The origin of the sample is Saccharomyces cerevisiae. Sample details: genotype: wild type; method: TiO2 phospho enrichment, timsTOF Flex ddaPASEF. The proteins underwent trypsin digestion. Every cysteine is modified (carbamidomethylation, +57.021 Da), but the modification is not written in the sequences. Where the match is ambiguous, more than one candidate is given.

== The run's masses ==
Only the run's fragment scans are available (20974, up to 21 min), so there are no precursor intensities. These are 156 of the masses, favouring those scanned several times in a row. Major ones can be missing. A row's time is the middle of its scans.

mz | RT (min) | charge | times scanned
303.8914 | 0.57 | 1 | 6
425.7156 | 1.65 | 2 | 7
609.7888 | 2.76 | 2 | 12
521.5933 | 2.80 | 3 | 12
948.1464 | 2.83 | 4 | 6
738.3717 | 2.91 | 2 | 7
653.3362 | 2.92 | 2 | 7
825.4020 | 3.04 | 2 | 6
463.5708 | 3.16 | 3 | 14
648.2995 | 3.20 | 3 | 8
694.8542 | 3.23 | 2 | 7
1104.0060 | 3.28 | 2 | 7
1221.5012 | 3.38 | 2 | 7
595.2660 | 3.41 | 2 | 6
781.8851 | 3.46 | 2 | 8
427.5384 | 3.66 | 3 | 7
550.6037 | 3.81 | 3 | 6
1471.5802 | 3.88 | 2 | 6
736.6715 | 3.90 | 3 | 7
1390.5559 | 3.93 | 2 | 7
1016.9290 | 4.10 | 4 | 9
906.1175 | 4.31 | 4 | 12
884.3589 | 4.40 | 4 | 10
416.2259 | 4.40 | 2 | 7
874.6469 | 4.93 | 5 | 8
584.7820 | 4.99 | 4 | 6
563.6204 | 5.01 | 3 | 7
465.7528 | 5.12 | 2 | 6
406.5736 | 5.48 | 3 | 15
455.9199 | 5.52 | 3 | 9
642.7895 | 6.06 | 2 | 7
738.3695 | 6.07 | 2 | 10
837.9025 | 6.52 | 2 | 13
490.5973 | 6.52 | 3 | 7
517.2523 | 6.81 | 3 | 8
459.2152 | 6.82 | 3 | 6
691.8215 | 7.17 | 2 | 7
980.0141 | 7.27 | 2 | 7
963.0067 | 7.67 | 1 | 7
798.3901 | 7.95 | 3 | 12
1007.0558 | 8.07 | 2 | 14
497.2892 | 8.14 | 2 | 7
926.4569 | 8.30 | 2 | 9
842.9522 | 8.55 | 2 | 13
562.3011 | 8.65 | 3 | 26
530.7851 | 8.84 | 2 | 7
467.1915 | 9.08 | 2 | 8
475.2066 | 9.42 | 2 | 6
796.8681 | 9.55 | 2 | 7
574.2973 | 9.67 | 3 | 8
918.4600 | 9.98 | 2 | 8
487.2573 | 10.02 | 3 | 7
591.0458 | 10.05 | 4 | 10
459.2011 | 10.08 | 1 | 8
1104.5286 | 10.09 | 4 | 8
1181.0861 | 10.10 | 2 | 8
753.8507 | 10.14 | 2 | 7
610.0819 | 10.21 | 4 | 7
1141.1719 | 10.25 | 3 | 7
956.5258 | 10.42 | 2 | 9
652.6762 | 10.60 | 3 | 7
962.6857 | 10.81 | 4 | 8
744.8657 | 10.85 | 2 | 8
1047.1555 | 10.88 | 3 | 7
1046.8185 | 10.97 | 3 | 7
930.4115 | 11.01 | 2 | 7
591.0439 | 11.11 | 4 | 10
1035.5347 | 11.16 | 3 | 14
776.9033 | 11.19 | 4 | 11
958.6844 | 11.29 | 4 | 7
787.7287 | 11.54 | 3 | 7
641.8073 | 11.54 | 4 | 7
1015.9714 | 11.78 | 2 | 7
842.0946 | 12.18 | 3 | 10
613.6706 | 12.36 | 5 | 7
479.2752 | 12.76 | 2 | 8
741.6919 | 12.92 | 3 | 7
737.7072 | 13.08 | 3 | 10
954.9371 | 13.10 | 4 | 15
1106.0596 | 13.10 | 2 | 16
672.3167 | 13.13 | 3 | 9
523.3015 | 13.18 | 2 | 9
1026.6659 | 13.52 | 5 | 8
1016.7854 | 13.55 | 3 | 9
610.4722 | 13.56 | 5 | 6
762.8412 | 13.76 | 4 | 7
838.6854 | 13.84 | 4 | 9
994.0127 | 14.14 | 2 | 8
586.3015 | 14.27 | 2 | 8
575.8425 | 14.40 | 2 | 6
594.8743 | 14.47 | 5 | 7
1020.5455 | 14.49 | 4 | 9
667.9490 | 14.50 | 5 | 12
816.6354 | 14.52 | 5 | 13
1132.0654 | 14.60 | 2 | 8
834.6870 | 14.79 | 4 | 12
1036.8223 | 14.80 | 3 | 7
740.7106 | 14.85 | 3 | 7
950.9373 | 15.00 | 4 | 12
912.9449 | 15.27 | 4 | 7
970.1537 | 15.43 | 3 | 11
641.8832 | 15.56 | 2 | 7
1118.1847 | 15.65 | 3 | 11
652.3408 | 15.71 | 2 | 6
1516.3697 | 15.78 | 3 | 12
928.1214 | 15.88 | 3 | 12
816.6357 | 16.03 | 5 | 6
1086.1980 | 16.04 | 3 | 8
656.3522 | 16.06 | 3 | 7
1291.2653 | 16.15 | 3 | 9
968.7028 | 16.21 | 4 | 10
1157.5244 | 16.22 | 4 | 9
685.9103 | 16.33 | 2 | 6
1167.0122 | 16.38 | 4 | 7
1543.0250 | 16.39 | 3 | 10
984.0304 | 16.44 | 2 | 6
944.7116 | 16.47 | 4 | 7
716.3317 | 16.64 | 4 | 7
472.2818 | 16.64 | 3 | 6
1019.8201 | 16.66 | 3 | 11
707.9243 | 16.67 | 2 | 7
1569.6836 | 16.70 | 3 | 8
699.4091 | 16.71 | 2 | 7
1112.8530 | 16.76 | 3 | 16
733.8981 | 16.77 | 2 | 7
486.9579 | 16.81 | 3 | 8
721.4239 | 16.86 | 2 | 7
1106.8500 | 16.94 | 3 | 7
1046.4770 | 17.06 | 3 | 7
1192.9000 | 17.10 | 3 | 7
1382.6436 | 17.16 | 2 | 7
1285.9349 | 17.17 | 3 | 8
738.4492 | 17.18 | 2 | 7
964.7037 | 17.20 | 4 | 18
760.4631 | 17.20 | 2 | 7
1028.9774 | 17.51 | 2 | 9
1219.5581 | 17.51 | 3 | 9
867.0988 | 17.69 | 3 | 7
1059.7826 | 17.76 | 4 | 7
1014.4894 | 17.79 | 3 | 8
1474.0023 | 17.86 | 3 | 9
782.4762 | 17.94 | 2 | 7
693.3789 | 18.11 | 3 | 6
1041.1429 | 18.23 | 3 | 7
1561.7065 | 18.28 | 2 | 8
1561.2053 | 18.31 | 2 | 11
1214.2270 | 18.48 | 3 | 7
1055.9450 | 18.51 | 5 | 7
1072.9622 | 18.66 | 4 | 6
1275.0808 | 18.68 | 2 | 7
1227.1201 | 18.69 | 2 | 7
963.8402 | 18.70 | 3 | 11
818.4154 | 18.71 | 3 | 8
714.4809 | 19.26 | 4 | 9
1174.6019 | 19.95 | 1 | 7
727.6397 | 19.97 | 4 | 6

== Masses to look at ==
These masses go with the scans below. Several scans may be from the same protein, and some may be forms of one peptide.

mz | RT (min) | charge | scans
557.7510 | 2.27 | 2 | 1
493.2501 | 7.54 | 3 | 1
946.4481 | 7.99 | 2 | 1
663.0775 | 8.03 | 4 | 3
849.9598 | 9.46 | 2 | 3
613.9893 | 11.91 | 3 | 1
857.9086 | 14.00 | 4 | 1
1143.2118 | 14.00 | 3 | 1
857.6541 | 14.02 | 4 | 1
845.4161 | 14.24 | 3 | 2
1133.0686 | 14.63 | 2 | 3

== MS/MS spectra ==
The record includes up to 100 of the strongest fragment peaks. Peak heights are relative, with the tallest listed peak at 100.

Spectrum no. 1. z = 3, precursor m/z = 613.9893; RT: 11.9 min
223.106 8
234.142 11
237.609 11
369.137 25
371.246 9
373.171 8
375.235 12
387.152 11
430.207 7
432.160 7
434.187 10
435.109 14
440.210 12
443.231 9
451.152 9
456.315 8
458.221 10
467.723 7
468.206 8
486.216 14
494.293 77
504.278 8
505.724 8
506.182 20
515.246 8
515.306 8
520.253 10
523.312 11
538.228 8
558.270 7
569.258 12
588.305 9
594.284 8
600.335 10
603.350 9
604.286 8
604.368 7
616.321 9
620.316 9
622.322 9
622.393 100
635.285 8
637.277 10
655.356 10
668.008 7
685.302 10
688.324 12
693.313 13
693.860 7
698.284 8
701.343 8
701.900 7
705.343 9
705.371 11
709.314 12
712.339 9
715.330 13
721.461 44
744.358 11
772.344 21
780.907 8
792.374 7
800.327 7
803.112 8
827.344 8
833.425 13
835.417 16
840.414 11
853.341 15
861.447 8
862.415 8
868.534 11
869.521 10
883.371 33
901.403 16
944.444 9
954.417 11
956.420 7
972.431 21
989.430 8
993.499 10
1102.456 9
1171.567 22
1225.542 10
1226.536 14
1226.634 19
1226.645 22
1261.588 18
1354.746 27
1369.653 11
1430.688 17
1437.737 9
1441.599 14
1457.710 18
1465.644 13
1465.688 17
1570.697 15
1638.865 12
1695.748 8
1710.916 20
Fragment matches:
m/z 234.142: y2
m/z 494.293: y4
m/z 622.393: y5
m/z 721.461: y6
m/z 868.534: y7
m/z 1226.645: y11
m/z 1354.746: y12
m/z 1710.916: y16
m/z 387.152: b4
m/z 486.216: b5
m/z 901.403: b9
m/z 972.431: b10
m/z 369.137: b4-18
m/z 468.206: b5-18
m/z 827.344: b8-17
m/z 883.371: b9-18
m/z 954.417: b10-18
m/z 1102.456: b11-17
Rank 1: EAGEVKDDGAFVKFLSK
Confidence in the match: high, 99%
Protein: Large ribosomal subunit protein uL16 (RPL10, P41805)

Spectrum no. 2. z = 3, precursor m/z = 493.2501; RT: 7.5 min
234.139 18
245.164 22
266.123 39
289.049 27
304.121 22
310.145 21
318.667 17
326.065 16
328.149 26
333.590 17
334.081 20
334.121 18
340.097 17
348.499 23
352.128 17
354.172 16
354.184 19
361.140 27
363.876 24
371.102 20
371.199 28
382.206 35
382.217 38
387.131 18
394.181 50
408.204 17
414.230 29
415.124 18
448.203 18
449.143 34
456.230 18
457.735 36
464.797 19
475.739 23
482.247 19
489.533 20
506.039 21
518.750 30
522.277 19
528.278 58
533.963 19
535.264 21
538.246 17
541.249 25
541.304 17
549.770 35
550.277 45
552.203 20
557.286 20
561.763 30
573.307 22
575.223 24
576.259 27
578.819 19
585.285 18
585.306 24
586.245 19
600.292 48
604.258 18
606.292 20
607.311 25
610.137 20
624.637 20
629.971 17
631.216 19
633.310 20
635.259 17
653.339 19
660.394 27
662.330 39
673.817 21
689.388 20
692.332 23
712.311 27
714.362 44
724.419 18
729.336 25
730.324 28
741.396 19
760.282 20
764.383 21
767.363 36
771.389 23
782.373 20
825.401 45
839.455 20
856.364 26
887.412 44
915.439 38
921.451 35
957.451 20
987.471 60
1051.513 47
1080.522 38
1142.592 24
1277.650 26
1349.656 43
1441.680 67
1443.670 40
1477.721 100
Fragment matches:
m/z 528.278: y4
m/z 714.362: y5
m/z 266.123: b2
m/z 394.181: b4
m/z 522.277: b5
m/z 318.667: b6^2
m/z 764.383: b7
m/z 475.739: b8^2
m/z 825.401: y6-17
m/z 662.330: y11-17^2
m/z 310.145: b6-17^2
m/z 1080.522: b9-17
Rank 1: HQAGKNQWFFSK
Confidence in the match: high, 99%
Protein: Large ribosomal subunit protein eL27A (RPL27A, P0C2H6) (or a close relative)

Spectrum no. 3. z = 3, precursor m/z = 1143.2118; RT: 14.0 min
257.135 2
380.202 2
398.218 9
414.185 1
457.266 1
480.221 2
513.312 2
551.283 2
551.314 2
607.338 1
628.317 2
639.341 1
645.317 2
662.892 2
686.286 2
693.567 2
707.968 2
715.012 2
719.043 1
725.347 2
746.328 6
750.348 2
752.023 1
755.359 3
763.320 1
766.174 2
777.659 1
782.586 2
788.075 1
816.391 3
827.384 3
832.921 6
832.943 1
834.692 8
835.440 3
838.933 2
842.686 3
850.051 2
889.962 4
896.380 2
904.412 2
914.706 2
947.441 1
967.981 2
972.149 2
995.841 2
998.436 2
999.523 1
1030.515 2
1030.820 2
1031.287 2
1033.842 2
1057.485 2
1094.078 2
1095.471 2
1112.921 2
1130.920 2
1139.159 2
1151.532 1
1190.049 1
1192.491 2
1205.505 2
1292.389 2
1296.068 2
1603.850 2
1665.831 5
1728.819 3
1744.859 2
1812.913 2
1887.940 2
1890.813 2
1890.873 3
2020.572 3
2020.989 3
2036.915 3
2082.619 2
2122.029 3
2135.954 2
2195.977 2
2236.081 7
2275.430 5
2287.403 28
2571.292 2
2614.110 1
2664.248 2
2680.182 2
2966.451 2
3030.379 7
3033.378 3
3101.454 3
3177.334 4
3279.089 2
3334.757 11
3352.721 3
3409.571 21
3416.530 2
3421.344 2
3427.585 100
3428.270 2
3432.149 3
Fragment matches:
m/z 746.328: y6
m/z 1095.471: y9
m/z 1192.491: y10
m/z 3030.379: y26
m/z 398.218: b3
m/z 639.341: b10^2
m/z 832.921: b14^2
m/z 2020.989: b17
m/z 2122.029: b18
m/z 2236.081: b19
m/z 380.202: b3-18
m/z 2664.248: b23-18
m/z 257.135: a2
m/z 3427.585: precursor
Rank 1: HFLPILQQYHDTGNINETNPDSFPTDEER
Confidence in the match: fairly high, 90%
Protein: Regulatory protein SWI6 (SWI6, P09959)

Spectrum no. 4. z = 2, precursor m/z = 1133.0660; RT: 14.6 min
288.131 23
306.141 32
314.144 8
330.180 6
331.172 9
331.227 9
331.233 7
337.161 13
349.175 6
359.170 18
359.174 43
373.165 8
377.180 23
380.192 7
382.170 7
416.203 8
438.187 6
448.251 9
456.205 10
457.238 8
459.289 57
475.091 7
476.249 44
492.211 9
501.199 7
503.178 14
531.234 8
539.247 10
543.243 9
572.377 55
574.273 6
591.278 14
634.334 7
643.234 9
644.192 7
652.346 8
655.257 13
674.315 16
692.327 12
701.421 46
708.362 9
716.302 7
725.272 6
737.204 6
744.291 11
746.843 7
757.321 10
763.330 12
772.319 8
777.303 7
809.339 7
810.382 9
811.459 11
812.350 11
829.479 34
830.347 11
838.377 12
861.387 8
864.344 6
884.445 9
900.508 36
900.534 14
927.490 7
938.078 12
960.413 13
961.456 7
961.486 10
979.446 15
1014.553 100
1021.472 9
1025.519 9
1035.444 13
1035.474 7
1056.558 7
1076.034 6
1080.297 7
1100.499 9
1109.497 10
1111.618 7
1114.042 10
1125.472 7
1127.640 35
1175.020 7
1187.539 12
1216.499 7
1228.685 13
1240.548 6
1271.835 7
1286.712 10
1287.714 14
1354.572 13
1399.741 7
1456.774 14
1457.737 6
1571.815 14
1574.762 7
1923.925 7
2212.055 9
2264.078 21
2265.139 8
Fragment matches: nothing assigned
Rank 1: no confident match

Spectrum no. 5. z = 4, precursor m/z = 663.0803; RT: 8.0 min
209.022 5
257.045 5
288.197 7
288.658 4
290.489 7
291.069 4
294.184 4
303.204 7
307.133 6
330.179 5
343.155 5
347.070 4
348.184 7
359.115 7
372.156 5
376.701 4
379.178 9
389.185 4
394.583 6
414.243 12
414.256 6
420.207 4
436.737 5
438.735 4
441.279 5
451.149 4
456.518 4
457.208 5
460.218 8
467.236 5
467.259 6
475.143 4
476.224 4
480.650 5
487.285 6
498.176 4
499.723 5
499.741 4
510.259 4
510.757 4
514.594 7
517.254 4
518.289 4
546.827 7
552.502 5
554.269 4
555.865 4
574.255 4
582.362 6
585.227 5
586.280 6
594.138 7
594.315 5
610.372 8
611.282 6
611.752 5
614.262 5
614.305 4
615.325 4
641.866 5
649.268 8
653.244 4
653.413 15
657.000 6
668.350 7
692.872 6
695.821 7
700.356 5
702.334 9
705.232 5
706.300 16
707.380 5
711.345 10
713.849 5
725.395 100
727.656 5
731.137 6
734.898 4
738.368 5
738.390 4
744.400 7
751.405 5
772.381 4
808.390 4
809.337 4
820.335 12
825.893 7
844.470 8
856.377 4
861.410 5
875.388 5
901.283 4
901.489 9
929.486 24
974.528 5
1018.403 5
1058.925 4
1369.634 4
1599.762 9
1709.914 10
Fragment matches:
m/z 348.184: y3
m/z 649.268: y6
m/z 706.300: y7
m/z 820.335: y8
m/z 414.243: b4
m/z 610.372: b6
m/z 725.395: b7
m/z 436.737: b8^2
m/z 929.486: b9
m/z 330.179: y3-18
m/z 574.255: y5-18
m/z 1018.403: y10-17
m/z 707.380: b7-18
m/z 614.305: b13-18^2
m/z 734.898: b15-18^2
m/z 901.489: a9
Rank 1: SGLRPVDFGAGTSKLQNTNGGDENSK
Confidence in the match: fairly high, 90%
Protein: Regulatory protein SWI6 (SWI6, P09959)

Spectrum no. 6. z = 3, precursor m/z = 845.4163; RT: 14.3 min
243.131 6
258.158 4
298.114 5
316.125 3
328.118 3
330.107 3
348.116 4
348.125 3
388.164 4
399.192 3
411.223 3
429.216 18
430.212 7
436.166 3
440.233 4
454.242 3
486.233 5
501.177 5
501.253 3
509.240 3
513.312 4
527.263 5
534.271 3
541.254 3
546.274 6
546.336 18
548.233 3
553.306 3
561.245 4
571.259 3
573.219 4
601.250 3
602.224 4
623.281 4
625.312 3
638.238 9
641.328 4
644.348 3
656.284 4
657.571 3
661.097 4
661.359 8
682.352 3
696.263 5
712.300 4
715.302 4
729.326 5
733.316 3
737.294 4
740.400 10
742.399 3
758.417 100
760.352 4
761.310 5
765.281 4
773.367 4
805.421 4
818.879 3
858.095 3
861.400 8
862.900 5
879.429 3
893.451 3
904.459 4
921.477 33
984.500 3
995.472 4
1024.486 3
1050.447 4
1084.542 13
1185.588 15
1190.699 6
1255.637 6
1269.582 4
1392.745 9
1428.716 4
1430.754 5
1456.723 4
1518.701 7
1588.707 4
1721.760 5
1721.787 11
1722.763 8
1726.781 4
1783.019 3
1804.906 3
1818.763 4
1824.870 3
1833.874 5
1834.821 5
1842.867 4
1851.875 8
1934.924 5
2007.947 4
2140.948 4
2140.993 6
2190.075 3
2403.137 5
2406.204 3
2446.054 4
Fragment matches:
m/z 546.336: y5
m/z 661.359: y6
m/z 758.417: y7
m/z 921.477: y8
m/z 1084.542: y9
m/z 1185.588: y10
m/z 243.131: b2
m/z 429.216: b3
m/z 740.400: y7-18
m/z 904.459: y8-17
m/z 995.472: y19-17^2
m/z 2403.137: y22-18
m/z 486.233: int(EWVA)
Rank 1: LEWVASISGGVSYTYYPDSVKGR
Confidence in the match: fairly high, 90%

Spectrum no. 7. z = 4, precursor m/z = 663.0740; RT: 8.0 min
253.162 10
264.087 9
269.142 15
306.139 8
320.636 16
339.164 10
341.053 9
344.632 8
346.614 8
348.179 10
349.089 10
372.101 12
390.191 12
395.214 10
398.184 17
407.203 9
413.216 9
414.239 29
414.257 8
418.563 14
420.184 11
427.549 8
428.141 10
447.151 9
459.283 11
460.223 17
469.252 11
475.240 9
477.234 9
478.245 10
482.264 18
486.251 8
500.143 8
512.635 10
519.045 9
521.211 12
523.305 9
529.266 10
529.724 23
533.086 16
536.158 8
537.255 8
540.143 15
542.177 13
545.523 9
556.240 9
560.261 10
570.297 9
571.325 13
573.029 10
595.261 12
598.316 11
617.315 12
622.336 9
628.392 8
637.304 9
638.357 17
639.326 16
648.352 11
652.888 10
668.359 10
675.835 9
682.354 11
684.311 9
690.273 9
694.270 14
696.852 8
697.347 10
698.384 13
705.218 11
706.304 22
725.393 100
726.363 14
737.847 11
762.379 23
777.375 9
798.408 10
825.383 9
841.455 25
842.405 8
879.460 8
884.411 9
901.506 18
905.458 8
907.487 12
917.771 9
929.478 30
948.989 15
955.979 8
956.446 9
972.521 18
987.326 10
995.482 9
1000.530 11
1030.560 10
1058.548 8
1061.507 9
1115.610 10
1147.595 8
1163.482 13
Same precursor as scan 5 and at about the same time. The peaks in common include that scan's b4, b7, b9, y3 and y7.
Fragment matches:
m/z 348.179: y3
m/z 477.234: y4
m/z 706.304: y7
m/z 1163.482: y11
m/z 825.383: y16^2
m/z 414.239: b4
m/z 725.393: b7
m/z 929.478: b9
m/z 1000.530: b10
m/z 529.266: b11^2
m/z 737.847: y14-17^2
m/z 1061.507: y21-17^2
m/z 972.521: a10
Rank 1: SGLRPVDFGAGTSKLQNTNGGDENSK
Confidence in the match: fairly high, 90%
Protein: Regulatory protein SWI6 (SWI6, P09959)

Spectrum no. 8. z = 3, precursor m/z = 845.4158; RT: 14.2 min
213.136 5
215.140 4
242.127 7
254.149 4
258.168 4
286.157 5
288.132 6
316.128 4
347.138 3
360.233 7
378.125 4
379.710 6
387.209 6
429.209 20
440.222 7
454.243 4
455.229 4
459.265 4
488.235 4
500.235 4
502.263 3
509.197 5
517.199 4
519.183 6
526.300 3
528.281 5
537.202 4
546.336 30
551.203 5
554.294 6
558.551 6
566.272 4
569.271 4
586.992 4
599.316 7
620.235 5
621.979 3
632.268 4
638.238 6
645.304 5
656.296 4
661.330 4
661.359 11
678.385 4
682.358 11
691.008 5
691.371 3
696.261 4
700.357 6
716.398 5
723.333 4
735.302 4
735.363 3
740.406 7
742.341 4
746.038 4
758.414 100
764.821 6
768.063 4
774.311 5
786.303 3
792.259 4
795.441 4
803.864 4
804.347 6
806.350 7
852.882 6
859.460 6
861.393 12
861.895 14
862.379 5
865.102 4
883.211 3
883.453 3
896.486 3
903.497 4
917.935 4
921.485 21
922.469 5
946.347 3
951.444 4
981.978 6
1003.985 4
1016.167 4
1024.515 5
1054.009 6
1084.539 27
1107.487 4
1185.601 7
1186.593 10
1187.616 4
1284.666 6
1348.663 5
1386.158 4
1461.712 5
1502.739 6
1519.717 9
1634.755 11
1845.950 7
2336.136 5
The same precursor as scan 6 and at about the same time. Shared peaks include scan 6's b3, y5, y6, y7, y8, y9 and y10.
Fragment matches:
m/z 360.233: y3
m/z 546.336: y5
m/z 661.359: y6
m/z 758.414: y7
m/z 379.710: y7^2
m/z 921.485: y8
m/z 1084.539: y9
m/z 1185.601: y10
m/z 1348.663: y11
m/z 1003.985: y19^2
m/z 429.209: b3
m/z 528.281: b4
m/z 599.316: b5
m/z 1186.593: b12
m/z 740.406: y7-18
m/z 215.140: a2
Rank 1: LEWVASISGGVSYTYYPDSVKGR
Confidence in the match: high, 99%

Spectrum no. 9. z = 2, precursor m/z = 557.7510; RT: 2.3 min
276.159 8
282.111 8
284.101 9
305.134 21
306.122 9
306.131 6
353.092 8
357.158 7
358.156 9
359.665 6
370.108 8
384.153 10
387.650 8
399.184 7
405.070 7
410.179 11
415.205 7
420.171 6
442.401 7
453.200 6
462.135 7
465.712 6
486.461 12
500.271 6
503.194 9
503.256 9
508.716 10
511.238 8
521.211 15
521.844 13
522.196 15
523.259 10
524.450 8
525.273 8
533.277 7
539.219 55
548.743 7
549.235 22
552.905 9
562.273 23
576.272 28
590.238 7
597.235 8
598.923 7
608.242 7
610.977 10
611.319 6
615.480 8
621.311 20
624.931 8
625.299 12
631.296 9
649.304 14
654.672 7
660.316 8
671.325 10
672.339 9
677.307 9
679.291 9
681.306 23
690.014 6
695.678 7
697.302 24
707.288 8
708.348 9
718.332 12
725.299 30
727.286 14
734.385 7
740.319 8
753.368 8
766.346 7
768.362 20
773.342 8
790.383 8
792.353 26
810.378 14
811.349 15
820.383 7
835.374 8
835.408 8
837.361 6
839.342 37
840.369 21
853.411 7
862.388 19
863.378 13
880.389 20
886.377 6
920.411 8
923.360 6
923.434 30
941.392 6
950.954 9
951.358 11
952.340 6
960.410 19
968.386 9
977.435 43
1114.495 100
Fragment matches:
m/z 276.159: y2
m/z 576.272: y4
m/z 792.353: y6
m/z 920.411: y7
m/z 977.435: y8
m/z 410.179: b4
m/z 539.219: b5
m/z 725.299: b6
m/z 839.342: b7
m/z 420.171: b7^2
m/z 968.386: b8
m/z 960.410: y8-17
m/z 305.134: b3-18
m/z 306.122: b3-17
m/z 521.211: b5-18
m/z 522.196: b5-17
m/z 707.288: b6-18
m/z 951.358: b8-17
m/z 697.302: a6
m/z 811.349: a7
m/z 548.743: precursor-18^2
m/z 549.235: precursor-17^2
m/z 1114.495: precursor
Rank 1: HGQSEWNEK
Confidence in the match: high, 99%
Protein: Phosphoglycerate mutase 1 (GPM1, P00950)

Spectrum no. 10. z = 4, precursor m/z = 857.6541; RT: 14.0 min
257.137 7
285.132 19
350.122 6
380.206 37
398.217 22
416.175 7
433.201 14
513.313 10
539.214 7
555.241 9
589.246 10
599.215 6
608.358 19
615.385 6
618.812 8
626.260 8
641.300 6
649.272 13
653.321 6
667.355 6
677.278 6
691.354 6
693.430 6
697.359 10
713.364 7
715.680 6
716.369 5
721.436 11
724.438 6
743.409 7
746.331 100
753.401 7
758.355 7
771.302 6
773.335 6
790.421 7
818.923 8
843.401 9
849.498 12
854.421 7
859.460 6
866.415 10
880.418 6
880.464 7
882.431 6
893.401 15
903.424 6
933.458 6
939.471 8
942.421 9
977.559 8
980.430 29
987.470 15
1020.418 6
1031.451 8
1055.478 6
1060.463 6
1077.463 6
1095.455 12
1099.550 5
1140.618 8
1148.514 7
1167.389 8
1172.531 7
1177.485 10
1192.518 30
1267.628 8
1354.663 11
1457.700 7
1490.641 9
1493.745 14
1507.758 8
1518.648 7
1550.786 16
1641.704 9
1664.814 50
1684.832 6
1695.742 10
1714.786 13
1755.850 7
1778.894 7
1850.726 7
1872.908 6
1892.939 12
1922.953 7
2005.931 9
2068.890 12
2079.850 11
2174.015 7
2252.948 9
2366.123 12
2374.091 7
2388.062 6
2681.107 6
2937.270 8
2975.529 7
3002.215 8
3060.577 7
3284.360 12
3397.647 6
Same neutral mass as scan 3, in a different charge state and at about the same time. Shared peaks include that scan's b3, y6, y9 and y10.
Fragment matches:
m/z 433.201: y3
m/z 649.272: y5
m/z 746.331: y6
m/z 893.401: y7
m/z 980.430: y8
m/z 1095.455: y9
m/z 1192.518: y10
m/z 285.132: b2
m/z 398.217: b3
m/z 608.358: b5
m/z 721.436: b6
m/z 849.498: b7
m/z 977.559: b8
m/z 1140.618: b9
m/z 1493.745: b12
m/z 1550.786: b13
m/z 1664.814: b14
m/z 416.175: y3-17
m/z 1077.463: y9-18
m/z 1518.648: y13-18
m/z 380.206: b3-18
m/z 257.137: a2
m/z 743.409: int(PILQQY)
Rank 1: HFLPILQQYHDTGNINETNPDSFPTDEER
Confidence in the match: high, 99%
Protein: Regulatory protein SWI6 (SWI6, P09959)

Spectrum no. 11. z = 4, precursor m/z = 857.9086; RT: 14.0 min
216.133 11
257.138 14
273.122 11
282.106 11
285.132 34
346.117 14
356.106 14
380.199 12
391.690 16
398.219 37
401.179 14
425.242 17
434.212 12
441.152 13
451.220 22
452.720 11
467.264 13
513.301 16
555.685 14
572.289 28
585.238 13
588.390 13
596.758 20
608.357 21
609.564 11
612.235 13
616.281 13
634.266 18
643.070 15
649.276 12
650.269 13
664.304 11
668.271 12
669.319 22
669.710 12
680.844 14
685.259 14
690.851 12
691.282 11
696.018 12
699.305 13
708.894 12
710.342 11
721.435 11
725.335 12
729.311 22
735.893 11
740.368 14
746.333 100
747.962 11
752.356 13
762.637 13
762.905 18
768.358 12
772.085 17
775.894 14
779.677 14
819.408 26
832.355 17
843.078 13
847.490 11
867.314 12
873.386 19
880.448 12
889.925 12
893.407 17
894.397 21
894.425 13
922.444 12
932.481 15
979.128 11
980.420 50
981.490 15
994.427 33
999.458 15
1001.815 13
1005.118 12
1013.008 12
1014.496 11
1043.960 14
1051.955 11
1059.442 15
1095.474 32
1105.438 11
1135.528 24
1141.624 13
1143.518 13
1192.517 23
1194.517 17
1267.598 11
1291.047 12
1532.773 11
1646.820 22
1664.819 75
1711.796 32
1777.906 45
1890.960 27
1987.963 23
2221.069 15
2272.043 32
Fragment matches:
m/z 649.276: y5
m/z 746.333: y6
m/z 893.407: y7
m/z 980.420: y8
m/z 1095.474: y9
m/z 1192.517: y10
m/z 596.758: y10^2
m/z 285.132: b2
m/z 398.219: b3
m/z 608.357: b5
m/z 721.435: b6
m/z 775.894: b13^2
m/z 1664.819: b14
m/z 1777.906: b15
m/z 729.311: y6-17
m/z 873.386: y15-18^2
m/z 1532.773: b13-18
m/z 1646.820: b14-18
m/z 880.448: b15-18^2
m/z 257.138: a2
m/z 273.122: int(TGN)
Rank 1: HFLPILQQYHDTGNINETNPDSFPTDEER with an M+1 precursor
Confidence in the match: medium, 80%
Not ruled out: HFLPILQQYHDTGNINETN(+0.98)PDSFPTDEER (very low, 5%); anything else (very low, 15%)
Protein: Regulatory protein SWI6 (SWI6, P09959)

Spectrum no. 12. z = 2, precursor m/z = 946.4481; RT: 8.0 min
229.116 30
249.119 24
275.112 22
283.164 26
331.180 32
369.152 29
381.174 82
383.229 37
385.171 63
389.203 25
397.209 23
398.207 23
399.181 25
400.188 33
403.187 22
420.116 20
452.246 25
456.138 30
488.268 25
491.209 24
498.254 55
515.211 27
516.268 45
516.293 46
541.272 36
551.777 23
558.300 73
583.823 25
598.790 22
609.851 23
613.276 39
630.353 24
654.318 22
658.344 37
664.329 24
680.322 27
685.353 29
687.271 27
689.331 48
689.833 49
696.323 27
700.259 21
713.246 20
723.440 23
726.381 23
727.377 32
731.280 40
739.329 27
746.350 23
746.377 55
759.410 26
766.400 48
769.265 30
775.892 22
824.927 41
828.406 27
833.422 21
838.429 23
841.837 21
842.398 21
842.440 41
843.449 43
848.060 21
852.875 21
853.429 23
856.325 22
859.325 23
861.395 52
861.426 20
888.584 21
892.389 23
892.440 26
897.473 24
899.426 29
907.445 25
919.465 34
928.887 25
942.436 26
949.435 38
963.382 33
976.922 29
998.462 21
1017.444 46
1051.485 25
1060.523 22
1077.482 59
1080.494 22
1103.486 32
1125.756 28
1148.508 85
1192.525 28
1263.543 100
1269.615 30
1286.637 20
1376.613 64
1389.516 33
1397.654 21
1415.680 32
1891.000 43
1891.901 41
Fragment matches:
m/z 558.300: y5
m/z 746.377: y7
m/z 861.395: y8
m/z 1077.482: y10
m/z 1148.508: y11
m/z 1263.543: y12
m/z 1376.613: y13
m/z 229.116: b2
m/z 516.268: b5
m/z 541.272: y5-17
m/z 399.181: b4-18
m/z 498.254: b5-18
m/z 726.381: b7-18
m/z 488.268: a5
Rank 1: IDTSVIDAESDSTPNTAR
Confidence in the match: fairly high, 90%
Protein: Regulatory protein SWI6 (SWI6, P09959)

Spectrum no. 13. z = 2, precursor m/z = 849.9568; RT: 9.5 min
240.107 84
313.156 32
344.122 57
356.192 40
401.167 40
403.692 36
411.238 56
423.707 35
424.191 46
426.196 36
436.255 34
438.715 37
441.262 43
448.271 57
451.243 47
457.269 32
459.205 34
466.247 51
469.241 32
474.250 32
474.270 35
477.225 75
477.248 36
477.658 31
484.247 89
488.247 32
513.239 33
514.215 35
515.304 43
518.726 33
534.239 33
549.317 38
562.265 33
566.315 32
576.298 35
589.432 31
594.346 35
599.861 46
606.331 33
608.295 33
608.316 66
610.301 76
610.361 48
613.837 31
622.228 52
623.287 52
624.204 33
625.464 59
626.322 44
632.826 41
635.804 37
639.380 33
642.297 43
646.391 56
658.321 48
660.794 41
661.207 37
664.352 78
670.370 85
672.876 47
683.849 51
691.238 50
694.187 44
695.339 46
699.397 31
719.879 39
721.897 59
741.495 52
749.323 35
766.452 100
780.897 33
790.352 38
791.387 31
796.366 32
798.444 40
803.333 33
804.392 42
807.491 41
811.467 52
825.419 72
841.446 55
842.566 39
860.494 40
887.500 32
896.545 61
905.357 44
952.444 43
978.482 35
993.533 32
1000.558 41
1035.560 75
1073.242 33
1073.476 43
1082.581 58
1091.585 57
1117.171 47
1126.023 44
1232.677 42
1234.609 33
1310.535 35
Fragment matches:
m/z 448.271: y4
m/z 549.317: y5
m/z 664.352: y6
m/z 1091.585: y10
m/z 608.316: b5
m/z 1035.560: b9
m/z 626.322: b11^2
m/z 477.225: b4-18
m/z 403.692: b7-17^2
m/z 1234.609: b11-17
m/z 841.446: precursor-17^2
Rank 1: NDKHLTNVLDTISTK
Confidence in the match: fairly high, 90%
Protein: Regulatory protein SWI6 (SWI6, P09959)

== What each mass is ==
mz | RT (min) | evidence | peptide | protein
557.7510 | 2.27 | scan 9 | HGQSEWNEK | GPM1
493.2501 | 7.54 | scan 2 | HQAGKNQWFFSK | RPL27A (or a close relative)
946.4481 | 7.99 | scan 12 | IDTSVIDAESDSTPNTAR | SWI6
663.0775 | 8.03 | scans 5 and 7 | SGLRPVDFGAGTSKLQNTNGGDENSK | SWI6
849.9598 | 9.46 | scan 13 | NDKHLTNVLDTISTK | SWI6
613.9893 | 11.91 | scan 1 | EAGEVKDDGAFVKFLSK | RPL10
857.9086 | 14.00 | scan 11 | HFLPILQQYHDTGNINETNPDSFPTDEER with an M+1 precursor (uncertain) | SWI6
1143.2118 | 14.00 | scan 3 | HFLPILQQYHDTGNINETNPDSFPTDEER | SWI6
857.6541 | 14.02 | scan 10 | HFLPILQQYHDTGNINETNPDSFPTDEER | SWI6
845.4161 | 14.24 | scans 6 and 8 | LEWVASISGGVSYTYYPDSVKGR | -
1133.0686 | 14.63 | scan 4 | unknown | -

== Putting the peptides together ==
- Scans 3, 5, 7, 10, 11, 12 and 13: 4 peptides of Regulatory protein SWI6 (SWI6, P09959). These scans cover residues 33-61, 167-184, 502-527 and 733-747 of its 803 residues.